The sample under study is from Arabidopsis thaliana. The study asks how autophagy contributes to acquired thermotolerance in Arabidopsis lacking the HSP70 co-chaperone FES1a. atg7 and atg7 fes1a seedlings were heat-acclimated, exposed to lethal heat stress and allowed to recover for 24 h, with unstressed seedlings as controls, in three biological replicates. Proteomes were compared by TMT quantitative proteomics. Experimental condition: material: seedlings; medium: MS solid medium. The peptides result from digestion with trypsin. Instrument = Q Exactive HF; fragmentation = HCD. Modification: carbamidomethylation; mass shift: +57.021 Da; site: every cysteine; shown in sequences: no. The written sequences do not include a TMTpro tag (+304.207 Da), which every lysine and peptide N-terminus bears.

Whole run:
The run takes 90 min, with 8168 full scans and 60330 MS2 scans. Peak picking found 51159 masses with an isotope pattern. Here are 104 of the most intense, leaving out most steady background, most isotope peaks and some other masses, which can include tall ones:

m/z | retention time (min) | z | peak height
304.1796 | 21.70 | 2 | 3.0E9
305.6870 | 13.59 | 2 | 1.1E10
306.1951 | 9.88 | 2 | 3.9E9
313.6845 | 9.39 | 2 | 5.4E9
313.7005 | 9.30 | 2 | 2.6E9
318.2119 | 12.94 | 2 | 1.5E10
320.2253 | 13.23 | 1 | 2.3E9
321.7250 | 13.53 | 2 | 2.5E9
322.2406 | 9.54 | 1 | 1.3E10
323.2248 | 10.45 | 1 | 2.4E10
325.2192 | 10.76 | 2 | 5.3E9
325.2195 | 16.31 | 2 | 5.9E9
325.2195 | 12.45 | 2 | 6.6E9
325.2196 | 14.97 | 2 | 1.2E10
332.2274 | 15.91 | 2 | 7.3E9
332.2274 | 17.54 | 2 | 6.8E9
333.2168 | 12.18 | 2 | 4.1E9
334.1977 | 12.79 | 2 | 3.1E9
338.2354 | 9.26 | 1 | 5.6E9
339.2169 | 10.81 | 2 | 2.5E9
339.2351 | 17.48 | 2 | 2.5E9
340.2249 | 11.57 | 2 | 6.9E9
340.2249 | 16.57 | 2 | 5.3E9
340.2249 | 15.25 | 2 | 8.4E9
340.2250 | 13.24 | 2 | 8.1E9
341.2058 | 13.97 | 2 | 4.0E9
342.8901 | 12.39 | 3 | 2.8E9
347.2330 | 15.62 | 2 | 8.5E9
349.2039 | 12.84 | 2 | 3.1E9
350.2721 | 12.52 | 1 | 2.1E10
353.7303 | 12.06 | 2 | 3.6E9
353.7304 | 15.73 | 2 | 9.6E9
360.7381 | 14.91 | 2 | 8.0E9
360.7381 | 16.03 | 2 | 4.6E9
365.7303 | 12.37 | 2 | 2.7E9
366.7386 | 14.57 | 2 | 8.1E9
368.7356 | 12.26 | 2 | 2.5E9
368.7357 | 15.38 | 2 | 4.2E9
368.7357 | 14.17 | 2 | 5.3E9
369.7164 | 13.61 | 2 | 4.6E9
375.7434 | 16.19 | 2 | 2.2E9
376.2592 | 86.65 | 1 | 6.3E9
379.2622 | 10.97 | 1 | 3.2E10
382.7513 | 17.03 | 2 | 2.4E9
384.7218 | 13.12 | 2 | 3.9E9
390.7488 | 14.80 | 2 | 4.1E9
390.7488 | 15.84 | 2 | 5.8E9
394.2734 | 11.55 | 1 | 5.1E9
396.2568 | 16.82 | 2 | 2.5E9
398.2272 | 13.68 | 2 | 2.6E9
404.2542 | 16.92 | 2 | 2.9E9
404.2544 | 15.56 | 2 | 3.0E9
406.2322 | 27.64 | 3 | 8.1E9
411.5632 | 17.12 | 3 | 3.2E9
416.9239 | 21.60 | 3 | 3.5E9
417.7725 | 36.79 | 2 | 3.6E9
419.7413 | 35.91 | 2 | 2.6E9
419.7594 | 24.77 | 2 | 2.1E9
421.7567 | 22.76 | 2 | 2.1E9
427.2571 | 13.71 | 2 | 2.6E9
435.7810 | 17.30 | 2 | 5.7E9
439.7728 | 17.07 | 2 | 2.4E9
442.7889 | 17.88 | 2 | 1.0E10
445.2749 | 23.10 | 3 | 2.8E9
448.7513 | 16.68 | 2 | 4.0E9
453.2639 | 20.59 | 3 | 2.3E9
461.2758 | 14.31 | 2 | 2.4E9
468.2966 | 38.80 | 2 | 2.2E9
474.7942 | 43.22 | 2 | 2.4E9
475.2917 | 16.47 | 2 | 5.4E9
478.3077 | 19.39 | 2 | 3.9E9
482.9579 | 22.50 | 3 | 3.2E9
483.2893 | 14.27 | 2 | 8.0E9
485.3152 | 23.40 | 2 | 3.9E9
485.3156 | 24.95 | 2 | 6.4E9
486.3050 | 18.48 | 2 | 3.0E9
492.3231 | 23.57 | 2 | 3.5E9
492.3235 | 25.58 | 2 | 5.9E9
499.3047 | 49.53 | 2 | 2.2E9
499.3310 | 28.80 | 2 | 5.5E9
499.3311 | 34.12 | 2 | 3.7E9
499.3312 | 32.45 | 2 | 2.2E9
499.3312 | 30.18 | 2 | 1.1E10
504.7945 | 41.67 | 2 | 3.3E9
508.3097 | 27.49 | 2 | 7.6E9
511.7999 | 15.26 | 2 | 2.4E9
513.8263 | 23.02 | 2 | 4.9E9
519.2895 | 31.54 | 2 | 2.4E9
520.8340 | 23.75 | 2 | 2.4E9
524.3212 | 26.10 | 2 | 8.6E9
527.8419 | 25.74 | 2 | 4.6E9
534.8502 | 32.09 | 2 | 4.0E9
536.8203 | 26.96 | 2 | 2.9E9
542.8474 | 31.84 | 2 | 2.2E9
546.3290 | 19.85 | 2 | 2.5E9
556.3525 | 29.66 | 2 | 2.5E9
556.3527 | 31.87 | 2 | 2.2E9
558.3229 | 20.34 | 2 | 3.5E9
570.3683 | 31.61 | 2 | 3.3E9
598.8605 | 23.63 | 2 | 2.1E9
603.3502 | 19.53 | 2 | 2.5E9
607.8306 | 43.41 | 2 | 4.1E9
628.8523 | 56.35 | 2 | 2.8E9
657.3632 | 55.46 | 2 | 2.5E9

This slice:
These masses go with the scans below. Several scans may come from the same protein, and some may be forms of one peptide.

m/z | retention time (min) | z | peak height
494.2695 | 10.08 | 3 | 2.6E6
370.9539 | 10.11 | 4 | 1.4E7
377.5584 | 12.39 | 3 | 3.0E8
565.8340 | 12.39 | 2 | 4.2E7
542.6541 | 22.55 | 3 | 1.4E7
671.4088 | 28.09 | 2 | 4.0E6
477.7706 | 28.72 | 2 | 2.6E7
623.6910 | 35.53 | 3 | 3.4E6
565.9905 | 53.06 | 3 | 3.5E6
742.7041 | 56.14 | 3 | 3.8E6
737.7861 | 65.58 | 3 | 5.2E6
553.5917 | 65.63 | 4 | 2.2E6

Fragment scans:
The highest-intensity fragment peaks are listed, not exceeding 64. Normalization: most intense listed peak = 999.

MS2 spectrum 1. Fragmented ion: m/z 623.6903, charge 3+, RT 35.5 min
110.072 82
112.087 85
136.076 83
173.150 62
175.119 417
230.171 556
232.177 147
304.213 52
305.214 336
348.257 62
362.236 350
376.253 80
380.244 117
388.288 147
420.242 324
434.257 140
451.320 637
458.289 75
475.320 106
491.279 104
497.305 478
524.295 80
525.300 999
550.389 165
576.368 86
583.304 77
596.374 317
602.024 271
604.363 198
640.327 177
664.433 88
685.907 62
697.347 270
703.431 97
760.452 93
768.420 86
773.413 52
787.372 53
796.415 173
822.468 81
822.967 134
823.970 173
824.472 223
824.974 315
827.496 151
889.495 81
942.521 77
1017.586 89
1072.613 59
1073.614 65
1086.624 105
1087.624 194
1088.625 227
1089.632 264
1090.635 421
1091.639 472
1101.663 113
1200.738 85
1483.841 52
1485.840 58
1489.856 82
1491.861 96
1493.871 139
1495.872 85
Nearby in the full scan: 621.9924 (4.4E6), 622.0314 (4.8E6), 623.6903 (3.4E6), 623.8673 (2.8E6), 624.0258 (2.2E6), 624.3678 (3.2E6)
Potential peptides:
1) EGIVGEAGPM[Oxidation]KR selected as M+1 | very likely
Interpreted peaks: {"175.119": "y1", "304.213": "y2^2", "434.257": "b1", "491.279": "b2", "604.363": "b3", "703.431": "b4", "760.452": "b5", "889.495": "b6", "942.521": "b7-H2O", "576.368": "a3", "602.024": "precursor-CH4SO^3", "112.087": "imm(R-NH3)", "305.214": "intact tag"}

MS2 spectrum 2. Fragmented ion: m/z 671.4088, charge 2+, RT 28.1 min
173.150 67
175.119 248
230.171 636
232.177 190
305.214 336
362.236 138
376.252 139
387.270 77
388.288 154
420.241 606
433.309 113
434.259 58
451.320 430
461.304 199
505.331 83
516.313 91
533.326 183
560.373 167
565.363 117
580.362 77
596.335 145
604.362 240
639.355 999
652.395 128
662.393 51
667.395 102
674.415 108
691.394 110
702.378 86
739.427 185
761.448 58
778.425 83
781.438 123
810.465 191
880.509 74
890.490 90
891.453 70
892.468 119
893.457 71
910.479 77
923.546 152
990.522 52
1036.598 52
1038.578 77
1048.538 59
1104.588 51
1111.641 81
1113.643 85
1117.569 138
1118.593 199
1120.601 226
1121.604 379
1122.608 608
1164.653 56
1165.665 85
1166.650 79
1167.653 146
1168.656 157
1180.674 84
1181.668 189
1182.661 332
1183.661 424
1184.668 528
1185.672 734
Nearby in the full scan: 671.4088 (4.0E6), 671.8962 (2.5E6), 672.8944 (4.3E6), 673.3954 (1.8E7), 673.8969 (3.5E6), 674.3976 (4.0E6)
Potential peptides:
1) GVVNSEK selected as M+1 | very likely
Interpreted peaks: {"451.320": "y1", "580.362": "y2", "667.395": "y3", "781.438": "y4", "880.509": "y5", "362.236": "b1", "461.304": "b2", "560.373": "b3", "674.415": "b4", "761.448": "b5", "890.490": "b6", "433.309": "a2", "662.393": "precursor-NH3^2", "305.214": "intact tag"}

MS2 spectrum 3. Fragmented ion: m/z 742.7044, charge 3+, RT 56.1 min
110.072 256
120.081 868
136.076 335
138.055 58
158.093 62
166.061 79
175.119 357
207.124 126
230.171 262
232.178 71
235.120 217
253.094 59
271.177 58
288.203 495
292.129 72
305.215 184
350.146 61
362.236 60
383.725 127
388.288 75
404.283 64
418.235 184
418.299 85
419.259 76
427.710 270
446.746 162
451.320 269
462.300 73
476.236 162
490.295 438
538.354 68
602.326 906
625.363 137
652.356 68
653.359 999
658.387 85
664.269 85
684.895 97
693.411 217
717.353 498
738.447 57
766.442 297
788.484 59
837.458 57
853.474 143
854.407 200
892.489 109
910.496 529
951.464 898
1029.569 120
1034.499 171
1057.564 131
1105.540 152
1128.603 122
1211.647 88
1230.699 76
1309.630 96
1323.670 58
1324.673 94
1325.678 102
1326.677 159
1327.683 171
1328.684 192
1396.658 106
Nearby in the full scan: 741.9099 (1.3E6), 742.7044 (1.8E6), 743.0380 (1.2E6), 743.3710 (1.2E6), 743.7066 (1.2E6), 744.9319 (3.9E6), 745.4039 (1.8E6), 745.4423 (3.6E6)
Potential peptides:
1) GGAYLSGFAM[Oxidation]PHDGAGEIR | near certain
Interpreted peaks: {"175.119": "y1", "288.203": "y2", "602.326": "y6", "717.353": "y7", "854.407": "y8", "427.710": "y8^2", "951.464": "y9", "476.236": "y9^2", "362.236": "b1", "419.259": "b2", "490.295": "b3", "653.359": "b4", "766.442": "b5", "853.474": "b6", "910.496": "b7", "1057.564": "b8", "1128.603": "b9", "158.093": "y1-NH3", "271.177": "y2-NH3", "1034.499": "y10-CH4SO", "1105.540": "y11-CH4SO", "1309.630": "y13-CH4SO", "1396.658": "y14-CH4SO", "892.489": "b7-H2O", "1211.647": "b10-CH4SO", "462.300": "a3", "625.363": "a4", "738.447": "a5", "1029.569": "a8", "207.124": "int. PH-CO", "235.120": "int. PH", "253.094": "int. HD", "292.129": "int. GAY", "350.146": "int. PHD", "110.072": "imm(H)", "120.081": "imm(F)", "136.076": "imm(Y)", "305.215": "intact tag"}

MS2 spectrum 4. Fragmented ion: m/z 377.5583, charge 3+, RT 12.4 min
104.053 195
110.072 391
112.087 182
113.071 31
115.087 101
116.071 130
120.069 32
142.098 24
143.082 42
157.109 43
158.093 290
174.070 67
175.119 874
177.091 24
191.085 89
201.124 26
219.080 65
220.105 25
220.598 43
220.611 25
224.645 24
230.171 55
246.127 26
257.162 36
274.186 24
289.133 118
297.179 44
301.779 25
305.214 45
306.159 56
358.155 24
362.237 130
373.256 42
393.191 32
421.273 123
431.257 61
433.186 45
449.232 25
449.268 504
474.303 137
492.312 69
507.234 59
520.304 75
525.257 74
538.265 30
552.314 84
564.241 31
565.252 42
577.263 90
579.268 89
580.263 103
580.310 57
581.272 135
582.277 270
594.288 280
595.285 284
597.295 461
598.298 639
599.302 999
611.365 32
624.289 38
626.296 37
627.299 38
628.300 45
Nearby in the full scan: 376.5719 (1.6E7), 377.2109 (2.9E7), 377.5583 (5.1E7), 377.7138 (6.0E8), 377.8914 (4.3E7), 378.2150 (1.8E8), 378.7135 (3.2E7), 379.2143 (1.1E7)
Potential peptides:
1) GSAHTVVR | near certain
Interpreted peaks: {"175.119": "y1", "274.186": "y2", "373.256": "y3", "474.303": "y4", "611.365": "y5", "362.237": "b1", "449.268": "b2", "520.304": "b3", "157.109": "y1-H2O", "158.093": "y1-NH3", "257.162": "y2-NH3", "297.179": "y5-H2O^2", "431.257": "b2-H2O", "421.273": "a2", "492.312": "a3", "110.072": "imm(H)", "112.087": "imm(R-NH3)", "305.214": "intact tag"}

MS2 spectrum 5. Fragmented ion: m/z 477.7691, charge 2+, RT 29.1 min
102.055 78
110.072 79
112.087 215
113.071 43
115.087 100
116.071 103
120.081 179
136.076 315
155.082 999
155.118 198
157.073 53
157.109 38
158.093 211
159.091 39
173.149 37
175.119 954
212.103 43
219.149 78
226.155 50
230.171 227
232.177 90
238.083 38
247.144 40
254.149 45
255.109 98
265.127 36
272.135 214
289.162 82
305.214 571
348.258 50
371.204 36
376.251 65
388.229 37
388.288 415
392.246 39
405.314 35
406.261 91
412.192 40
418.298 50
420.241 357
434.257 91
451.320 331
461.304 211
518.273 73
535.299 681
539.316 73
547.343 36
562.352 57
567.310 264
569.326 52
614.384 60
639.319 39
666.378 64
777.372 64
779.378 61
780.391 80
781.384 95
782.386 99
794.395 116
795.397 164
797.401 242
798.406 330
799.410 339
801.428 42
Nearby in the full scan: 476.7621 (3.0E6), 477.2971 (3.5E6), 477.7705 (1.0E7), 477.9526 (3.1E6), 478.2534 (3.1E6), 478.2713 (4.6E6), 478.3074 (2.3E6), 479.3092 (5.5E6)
Potential peptides: none found

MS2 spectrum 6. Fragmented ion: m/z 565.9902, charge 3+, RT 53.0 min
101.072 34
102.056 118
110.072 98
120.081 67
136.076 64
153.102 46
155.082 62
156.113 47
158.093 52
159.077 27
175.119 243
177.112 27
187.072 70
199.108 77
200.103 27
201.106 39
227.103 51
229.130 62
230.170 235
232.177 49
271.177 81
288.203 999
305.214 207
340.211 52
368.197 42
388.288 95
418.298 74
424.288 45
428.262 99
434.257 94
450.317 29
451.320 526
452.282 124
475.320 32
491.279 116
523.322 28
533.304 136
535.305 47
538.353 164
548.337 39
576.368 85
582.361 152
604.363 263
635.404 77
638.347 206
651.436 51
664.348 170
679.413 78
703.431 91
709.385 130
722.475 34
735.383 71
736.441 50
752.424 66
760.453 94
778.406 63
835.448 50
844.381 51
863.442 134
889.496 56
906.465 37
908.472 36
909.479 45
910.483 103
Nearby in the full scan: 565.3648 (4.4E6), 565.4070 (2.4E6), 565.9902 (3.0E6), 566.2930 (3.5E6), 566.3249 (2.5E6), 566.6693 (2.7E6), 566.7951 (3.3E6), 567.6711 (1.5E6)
Potential peptides:
1) EGIVGEAGPMK | near certain
Interpreted peaks: {"451.320": "y1", "582.361": "y2", "679.413": "y3", "340.211": "y3^2", "736.441": "y4", "434.257": "b1", "491.279": "b2", "604.363": "b3", "703.431": "b4", "760.453": "b5", "889.496": "b6", "576.368": "a3", "102.056": "imm(E)", "305.214": "intact tag"}

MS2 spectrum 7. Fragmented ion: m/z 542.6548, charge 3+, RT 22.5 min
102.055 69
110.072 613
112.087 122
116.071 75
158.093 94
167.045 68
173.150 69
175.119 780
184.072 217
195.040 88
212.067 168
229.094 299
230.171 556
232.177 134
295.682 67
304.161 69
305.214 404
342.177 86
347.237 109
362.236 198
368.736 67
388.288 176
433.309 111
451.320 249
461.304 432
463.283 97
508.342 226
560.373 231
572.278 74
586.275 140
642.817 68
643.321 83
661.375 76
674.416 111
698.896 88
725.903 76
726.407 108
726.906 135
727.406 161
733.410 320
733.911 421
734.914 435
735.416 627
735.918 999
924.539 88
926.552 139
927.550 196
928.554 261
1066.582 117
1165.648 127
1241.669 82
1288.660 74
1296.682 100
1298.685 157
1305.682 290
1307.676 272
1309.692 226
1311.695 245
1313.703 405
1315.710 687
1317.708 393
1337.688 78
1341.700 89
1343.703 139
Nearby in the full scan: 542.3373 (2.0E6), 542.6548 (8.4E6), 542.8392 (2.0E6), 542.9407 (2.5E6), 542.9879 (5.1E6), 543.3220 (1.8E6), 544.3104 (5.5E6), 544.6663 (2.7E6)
Potential peptides:
1) GVVNSEKER | near certain
Interpreted peaks: {"175.119": "y1", "304.161": "y2", "368.736": "y3^2", "1066.582": "y6", "1165.648": "y7", "362.236": "b1", "461.304": "b2", "560.373": "b3", "674.416": "b4", "158.093": "y1-NH3", "433.309": "a2", "102.055": "imm(E)", "112.087": "imm(R-NH3)", "305.214": "intact tag"}

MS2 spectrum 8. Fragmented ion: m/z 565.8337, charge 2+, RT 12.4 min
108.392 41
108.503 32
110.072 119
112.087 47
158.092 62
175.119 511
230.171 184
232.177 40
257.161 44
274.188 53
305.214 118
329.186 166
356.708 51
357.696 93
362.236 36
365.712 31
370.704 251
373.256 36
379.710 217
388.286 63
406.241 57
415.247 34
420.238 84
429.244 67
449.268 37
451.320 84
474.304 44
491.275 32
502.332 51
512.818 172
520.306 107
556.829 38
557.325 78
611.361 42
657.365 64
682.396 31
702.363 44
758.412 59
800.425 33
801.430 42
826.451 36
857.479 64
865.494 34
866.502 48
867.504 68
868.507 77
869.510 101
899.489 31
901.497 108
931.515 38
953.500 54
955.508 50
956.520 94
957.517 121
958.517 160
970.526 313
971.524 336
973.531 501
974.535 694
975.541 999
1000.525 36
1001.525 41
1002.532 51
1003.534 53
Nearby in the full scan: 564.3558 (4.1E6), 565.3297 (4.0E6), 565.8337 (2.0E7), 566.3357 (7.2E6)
The same neutral mass as scan 4, at another charge and at about the same time. Shared peaks include scan 4's b1, b2, b3, y1, y2, y3, y4 and y5.
Potential peptides:
1) GSAHTVVR | near certain
Interpreted peaks: {"175.119": "y1", "274.188": "y2", "373.256": "y3", "474.304": "y4", "611.361": "y5", "682.396": "y6", "362.236": "b1", "449.268": "b2", "520.306": "b3", "657.365": "b4", "329.186": "b4^2", "758.412": "b5", "379.710": "b5^2", "857.479": "b6", "429.244": "b6^2", "158.092": "y1-NH3", "257.161": "y2-NH3", "370.704": "b5-H2O^2", "420.238": "b6-H2O^2", "556.829": "precursor-H2O^2", "557.325": "precursor-NH3^2", "110.072": "imm(H)", "112.087": "imm(R-NH3)", "305.214": "intact tag"}

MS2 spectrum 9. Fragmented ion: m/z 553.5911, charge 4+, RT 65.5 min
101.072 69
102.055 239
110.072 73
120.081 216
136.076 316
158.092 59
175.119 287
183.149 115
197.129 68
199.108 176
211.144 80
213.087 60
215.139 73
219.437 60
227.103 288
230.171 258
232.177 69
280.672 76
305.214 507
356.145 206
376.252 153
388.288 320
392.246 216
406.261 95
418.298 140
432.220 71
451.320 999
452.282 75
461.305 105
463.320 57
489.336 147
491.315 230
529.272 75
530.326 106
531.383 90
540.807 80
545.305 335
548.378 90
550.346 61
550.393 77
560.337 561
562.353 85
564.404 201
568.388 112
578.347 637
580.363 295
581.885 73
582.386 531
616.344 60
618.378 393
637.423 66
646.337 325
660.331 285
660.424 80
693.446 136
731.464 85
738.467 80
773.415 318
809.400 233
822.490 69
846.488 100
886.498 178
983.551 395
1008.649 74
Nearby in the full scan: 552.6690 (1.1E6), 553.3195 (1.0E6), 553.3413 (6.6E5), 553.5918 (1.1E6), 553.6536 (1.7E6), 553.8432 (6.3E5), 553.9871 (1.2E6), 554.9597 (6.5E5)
Potential peptides:
1) ALEIKPEELEK | near certain
Interpreted peaks: {"451.320": "y1", "580.363": "y2", "693.446": "y3", "822.490": "y4", "376.252": "b1", "489.336": "b2", "618.378": "b3", "731.464": "b4", "582.386": "b5^2", "562.353": "y2-H2O", "356.145": "int. PEE", "102.055": "imm(E)", "305.214": "intact tag"}
Looks chimeric with: SVSPPLIDLQER [z=3] - y1 175.119, y3 432.220, b2 491.315, y4 545.305, b3 578.347, y5 660.331, y6 773.415, y7 886.498, y8 983.551

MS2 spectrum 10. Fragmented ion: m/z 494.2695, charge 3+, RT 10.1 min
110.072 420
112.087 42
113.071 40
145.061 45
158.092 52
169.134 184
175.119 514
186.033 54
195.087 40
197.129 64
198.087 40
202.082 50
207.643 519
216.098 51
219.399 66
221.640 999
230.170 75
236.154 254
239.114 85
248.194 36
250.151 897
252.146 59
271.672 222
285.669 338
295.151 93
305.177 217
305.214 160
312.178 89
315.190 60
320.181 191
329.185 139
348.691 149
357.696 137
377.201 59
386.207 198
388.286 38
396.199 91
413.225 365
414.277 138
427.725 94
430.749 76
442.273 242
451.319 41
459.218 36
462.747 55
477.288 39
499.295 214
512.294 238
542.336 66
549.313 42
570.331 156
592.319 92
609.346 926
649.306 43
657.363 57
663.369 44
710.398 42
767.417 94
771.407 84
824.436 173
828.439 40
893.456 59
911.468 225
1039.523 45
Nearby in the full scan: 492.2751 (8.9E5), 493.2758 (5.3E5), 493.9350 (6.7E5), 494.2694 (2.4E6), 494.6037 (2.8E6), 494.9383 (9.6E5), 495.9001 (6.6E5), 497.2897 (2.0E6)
Potential peptides:
1) HGASGGTPVTHR | near certain
Interpreted peaks: {"175.119": "y1", "312.178": "y2", "413.225": "y3", "512.294": "y4", "609.346": "y5", "305.177": "y5^2", "710.398": "y6", "767.417": "y7", "824.436": "y8", "911.468": "y9", "1039.523": "y11", "442.273": "b1", "221.640": "b1^2", "499.295": "b2", "250.151": "b2^2", "570.331": "b3", "285.669": "b3^2", "657.363": "b4", "329.185": "b4^2", "357.696": "b5^2", "771.407": "b6", "386.207": "b6^2", "158.092": "y1-NH3", "295.151": "y2-NH3", "396.199": "y3-NH3", "592.319": "y5-NH3", "893.456": "y9-H2O", "320.181": "b4-H2O^2", "348.691": "b5-H2O^2", "377.201": "b6-H2O^2", "427.725": "b7-H2O^2", "414.277": "a1", "542.336": "a3", "145.061": "int. SG", "169.134": "int. PV-CO", "197.129": "int. PV", "198.087": "int. GAS-H2O", "202.082": "int. SGG", "216.098": "int. GAS", "239.114": "int. TH", "110.072": "imm(H)", "112.087": "imm(R-NH3)", "305.214": "intact tag"}

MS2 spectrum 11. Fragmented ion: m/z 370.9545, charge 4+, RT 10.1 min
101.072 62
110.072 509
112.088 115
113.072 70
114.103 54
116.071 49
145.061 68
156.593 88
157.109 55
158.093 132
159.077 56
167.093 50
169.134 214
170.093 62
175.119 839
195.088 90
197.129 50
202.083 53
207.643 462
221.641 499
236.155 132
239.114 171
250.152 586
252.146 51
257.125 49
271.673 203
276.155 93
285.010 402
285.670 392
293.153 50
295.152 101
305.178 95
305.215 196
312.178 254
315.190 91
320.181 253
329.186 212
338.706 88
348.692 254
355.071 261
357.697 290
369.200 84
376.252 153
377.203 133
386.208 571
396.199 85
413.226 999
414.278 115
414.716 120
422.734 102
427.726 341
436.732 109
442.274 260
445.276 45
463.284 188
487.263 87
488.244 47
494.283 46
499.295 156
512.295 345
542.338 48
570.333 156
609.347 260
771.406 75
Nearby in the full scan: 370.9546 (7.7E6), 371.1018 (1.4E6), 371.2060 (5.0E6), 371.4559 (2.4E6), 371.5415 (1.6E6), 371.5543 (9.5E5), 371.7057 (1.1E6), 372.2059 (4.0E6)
The same neutral mass as scan 10, at another charge and at about the same time. The peaks in common include scan 10's b6, b6^2, y1, y2, y3, y4, y5 and y5^2.
Potential peptides:
1) HGASGGTPVTHR | near certain
Interpreted peaks: {"175.119": "y1", "312.178": "y2", "156.593": "y2^2", "413.226": "y3", "512.295": "y4", "609.347": "y5", "305.178": "y5^2", "442.274": "b1", "221.641": "b1^2", "499.295": "b2", "250.152": "b2^2", "570.333": "b3", "285.670": "b3^2", "329.186": "b4^2", "357.697": "b5^2", "771.406": "b6", "386.208": "b6^2", "436.732": "b7^2", "157.109": "y1-H2O", "158.093": "y1-NH3", "295.152": "y2-NH3", "396.199": "y3-NH3", "494.283": "y4-H2O", "320.181": "b4-H2O^2", "348.692": "b5-H2O^2", "377.203": "b6-H2O^2", "427.726": "b7-H2O^2", "414.278": "a1", "542.338": "a3", "145.061": "int. SG", "159.077": "int. AS", "169.134": "int. PV-CO", "197.129": "int. PV", "202.083": "int. SGG", "239.114": "int. TH", "110.072": "imm(H)", "112.088": "imm(R-NH3)", "305.215": "intact tag"}

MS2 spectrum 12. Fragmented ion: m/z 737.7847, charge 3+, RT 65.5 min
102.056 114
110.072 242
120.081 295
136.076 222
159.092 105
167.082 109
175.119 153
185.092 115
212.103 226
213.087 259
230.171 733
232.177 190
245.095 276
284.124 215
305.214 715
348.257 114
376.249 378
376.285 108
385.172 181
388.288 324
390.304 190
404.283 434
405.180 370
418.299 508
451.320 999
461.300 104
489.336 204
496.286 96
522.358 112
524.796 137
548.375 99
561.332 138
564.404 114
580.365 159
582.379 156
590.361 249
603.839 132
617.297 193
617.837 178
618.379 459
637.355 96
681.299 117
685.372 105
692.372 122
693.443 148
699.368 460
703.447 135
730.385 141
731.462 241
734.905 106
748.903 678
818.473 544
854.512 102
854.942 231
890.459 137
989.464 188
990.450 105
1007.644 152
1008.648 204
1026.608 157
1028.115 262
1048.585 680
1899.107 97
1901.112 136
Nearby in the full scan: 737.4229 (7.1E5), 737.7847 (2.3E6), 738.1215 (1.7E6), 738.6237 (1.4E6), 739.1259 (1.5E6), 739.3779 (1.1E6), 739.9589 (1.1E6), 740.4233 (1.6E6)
The same neutral mass as scan 9, at another charge and at about the same time. Recurring here: scan 9's b1, b2, b3, b4, y1, y2 and y3.
Potential peptides:
1) ALEIKPEELEK | near certain
Interpreted peaks: {"451.320": "y1", "580.365": "y2", "693.443": "y3", "1048.585": "y6", "524.796": "y6^2", "376.249": "b1", "489.336": "b2", "618.379": "b3", "731.462": "b4", "348.257": "a1", "102.056": "imm(E)", "305.214": "intact tag"}

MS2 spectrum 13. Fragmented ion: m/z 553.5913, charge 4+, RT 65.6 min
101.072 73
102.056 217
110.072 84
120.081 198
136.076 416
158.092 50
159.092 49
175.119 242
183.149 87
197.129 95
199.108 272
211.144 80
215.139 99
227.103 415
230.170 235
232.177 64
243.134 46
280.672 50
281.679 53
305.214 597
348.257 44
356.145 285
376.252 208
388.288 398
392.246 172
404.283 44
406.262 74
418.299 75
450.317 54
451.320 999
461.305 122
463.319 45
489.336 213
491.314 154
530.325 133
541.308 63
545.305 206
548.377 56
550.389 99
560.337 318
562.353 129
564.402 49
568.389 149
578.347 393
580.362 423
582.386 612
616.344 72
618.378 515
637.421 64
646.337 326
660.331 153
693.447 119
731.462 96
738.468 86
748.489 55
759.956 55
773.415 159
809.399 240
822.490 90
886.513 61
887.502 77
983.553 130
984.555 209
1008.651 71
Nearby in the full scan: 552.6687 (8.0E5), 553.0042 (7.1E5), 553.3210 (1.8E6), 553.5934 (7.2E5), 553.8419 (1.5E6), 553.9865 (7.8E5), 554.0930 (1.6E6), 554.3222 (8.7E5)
Same precursor as scan 9 and at about the same time. The peaks in common include that scan's b2, b3, b4, b5^2, y1, y2, y3 and y4.
Potential peptides:
1) ALEIKPEELEK | near certain
Interpreted peaks: {"451.320": "y1", "580.362": "y2", "693.447": "y3", "822.490": "y4", "376.252": "b1", "489.336": "b2", "618.378": "b3", "731.462": "b4", "582.386": "b5^2", "759.956": "b8^2", "562.353": "y2-H2O", "281.679": "y2-H2O^2", "348.257": "a1", "356.145": "int. PEE", "102.056": "imm(E)", "305.214": "intact tag"}
Looks chimeric with: SVSPPLIDLQER [z=3] - y1 175.119, b2 491.314, y4 545.305, b3 578.347, y5 660.331, y6 773.415, y8 983.553

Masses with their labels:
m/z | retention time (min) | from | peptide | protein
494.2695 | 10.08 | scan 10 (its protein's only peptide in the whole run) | HGASGGTPVTHR | ARID4 (rests on one peptide)
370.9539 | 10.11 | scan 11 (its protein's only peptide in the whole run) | HGASGGTPVTHR | ARID4 (rests on one peptide)
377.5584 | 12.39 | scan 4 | GSAHTVVR | hypothetical protein (A0A7G2EZJ7)
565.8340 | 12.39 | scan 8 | GSAHTVVR | hypothetical protein (A0A7G2EZJ7)
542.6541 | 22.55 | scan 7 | GVVNSEKER | SRG1
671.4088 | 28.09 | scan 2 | GVVNSEK selected as M+1 | SRG1 (or a close relative)
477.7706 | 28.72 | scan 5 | unknown | -
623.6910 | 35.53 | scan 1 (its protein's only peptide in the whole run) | EGIVGEAGPM[Oxidation]KR selected as M+1 | SIT4 phosphatase-associated family protein (F4J5I0) (rests on one peptide)
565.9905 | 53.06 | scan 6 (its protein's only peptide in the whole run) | EGIVGEAGPMK | SIT4 phosphatase-associated family protein (F4J5I0) (rests on one peptide)
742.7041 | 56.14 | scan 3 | GGAYLSGFAM[Oxidation]PHDGAGEIR | hypothetical protein (A0A7G2EZJ7)
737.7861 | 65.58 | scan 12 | ALEIKPEELEK | SRG1
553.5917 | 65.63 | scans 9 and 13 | ALEIKPEELEK | SRG1

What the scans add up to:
- Scans 1 and 6: 2 peptides of SIT4 phosphatase-associated family protein (At3g45190, F4J5I0). These scans cover residues 743-754 of its 789 residues.
- Scans 2, 7, 9, 12 and 13: 3 peptides of Protein SRG1 (SRG1, Q39224). These scans cover residues 192-202 and 292-300 of its 358 residues. 1 of the peptides could also come from a close relative.
- Scans 3, 4 and 8: 2 peptides of hypothetical protein (AT9943_LOCUS15222, A0A7G2EZJ7). These scans cover residues 192-199 and 285-303 of its 358 residues.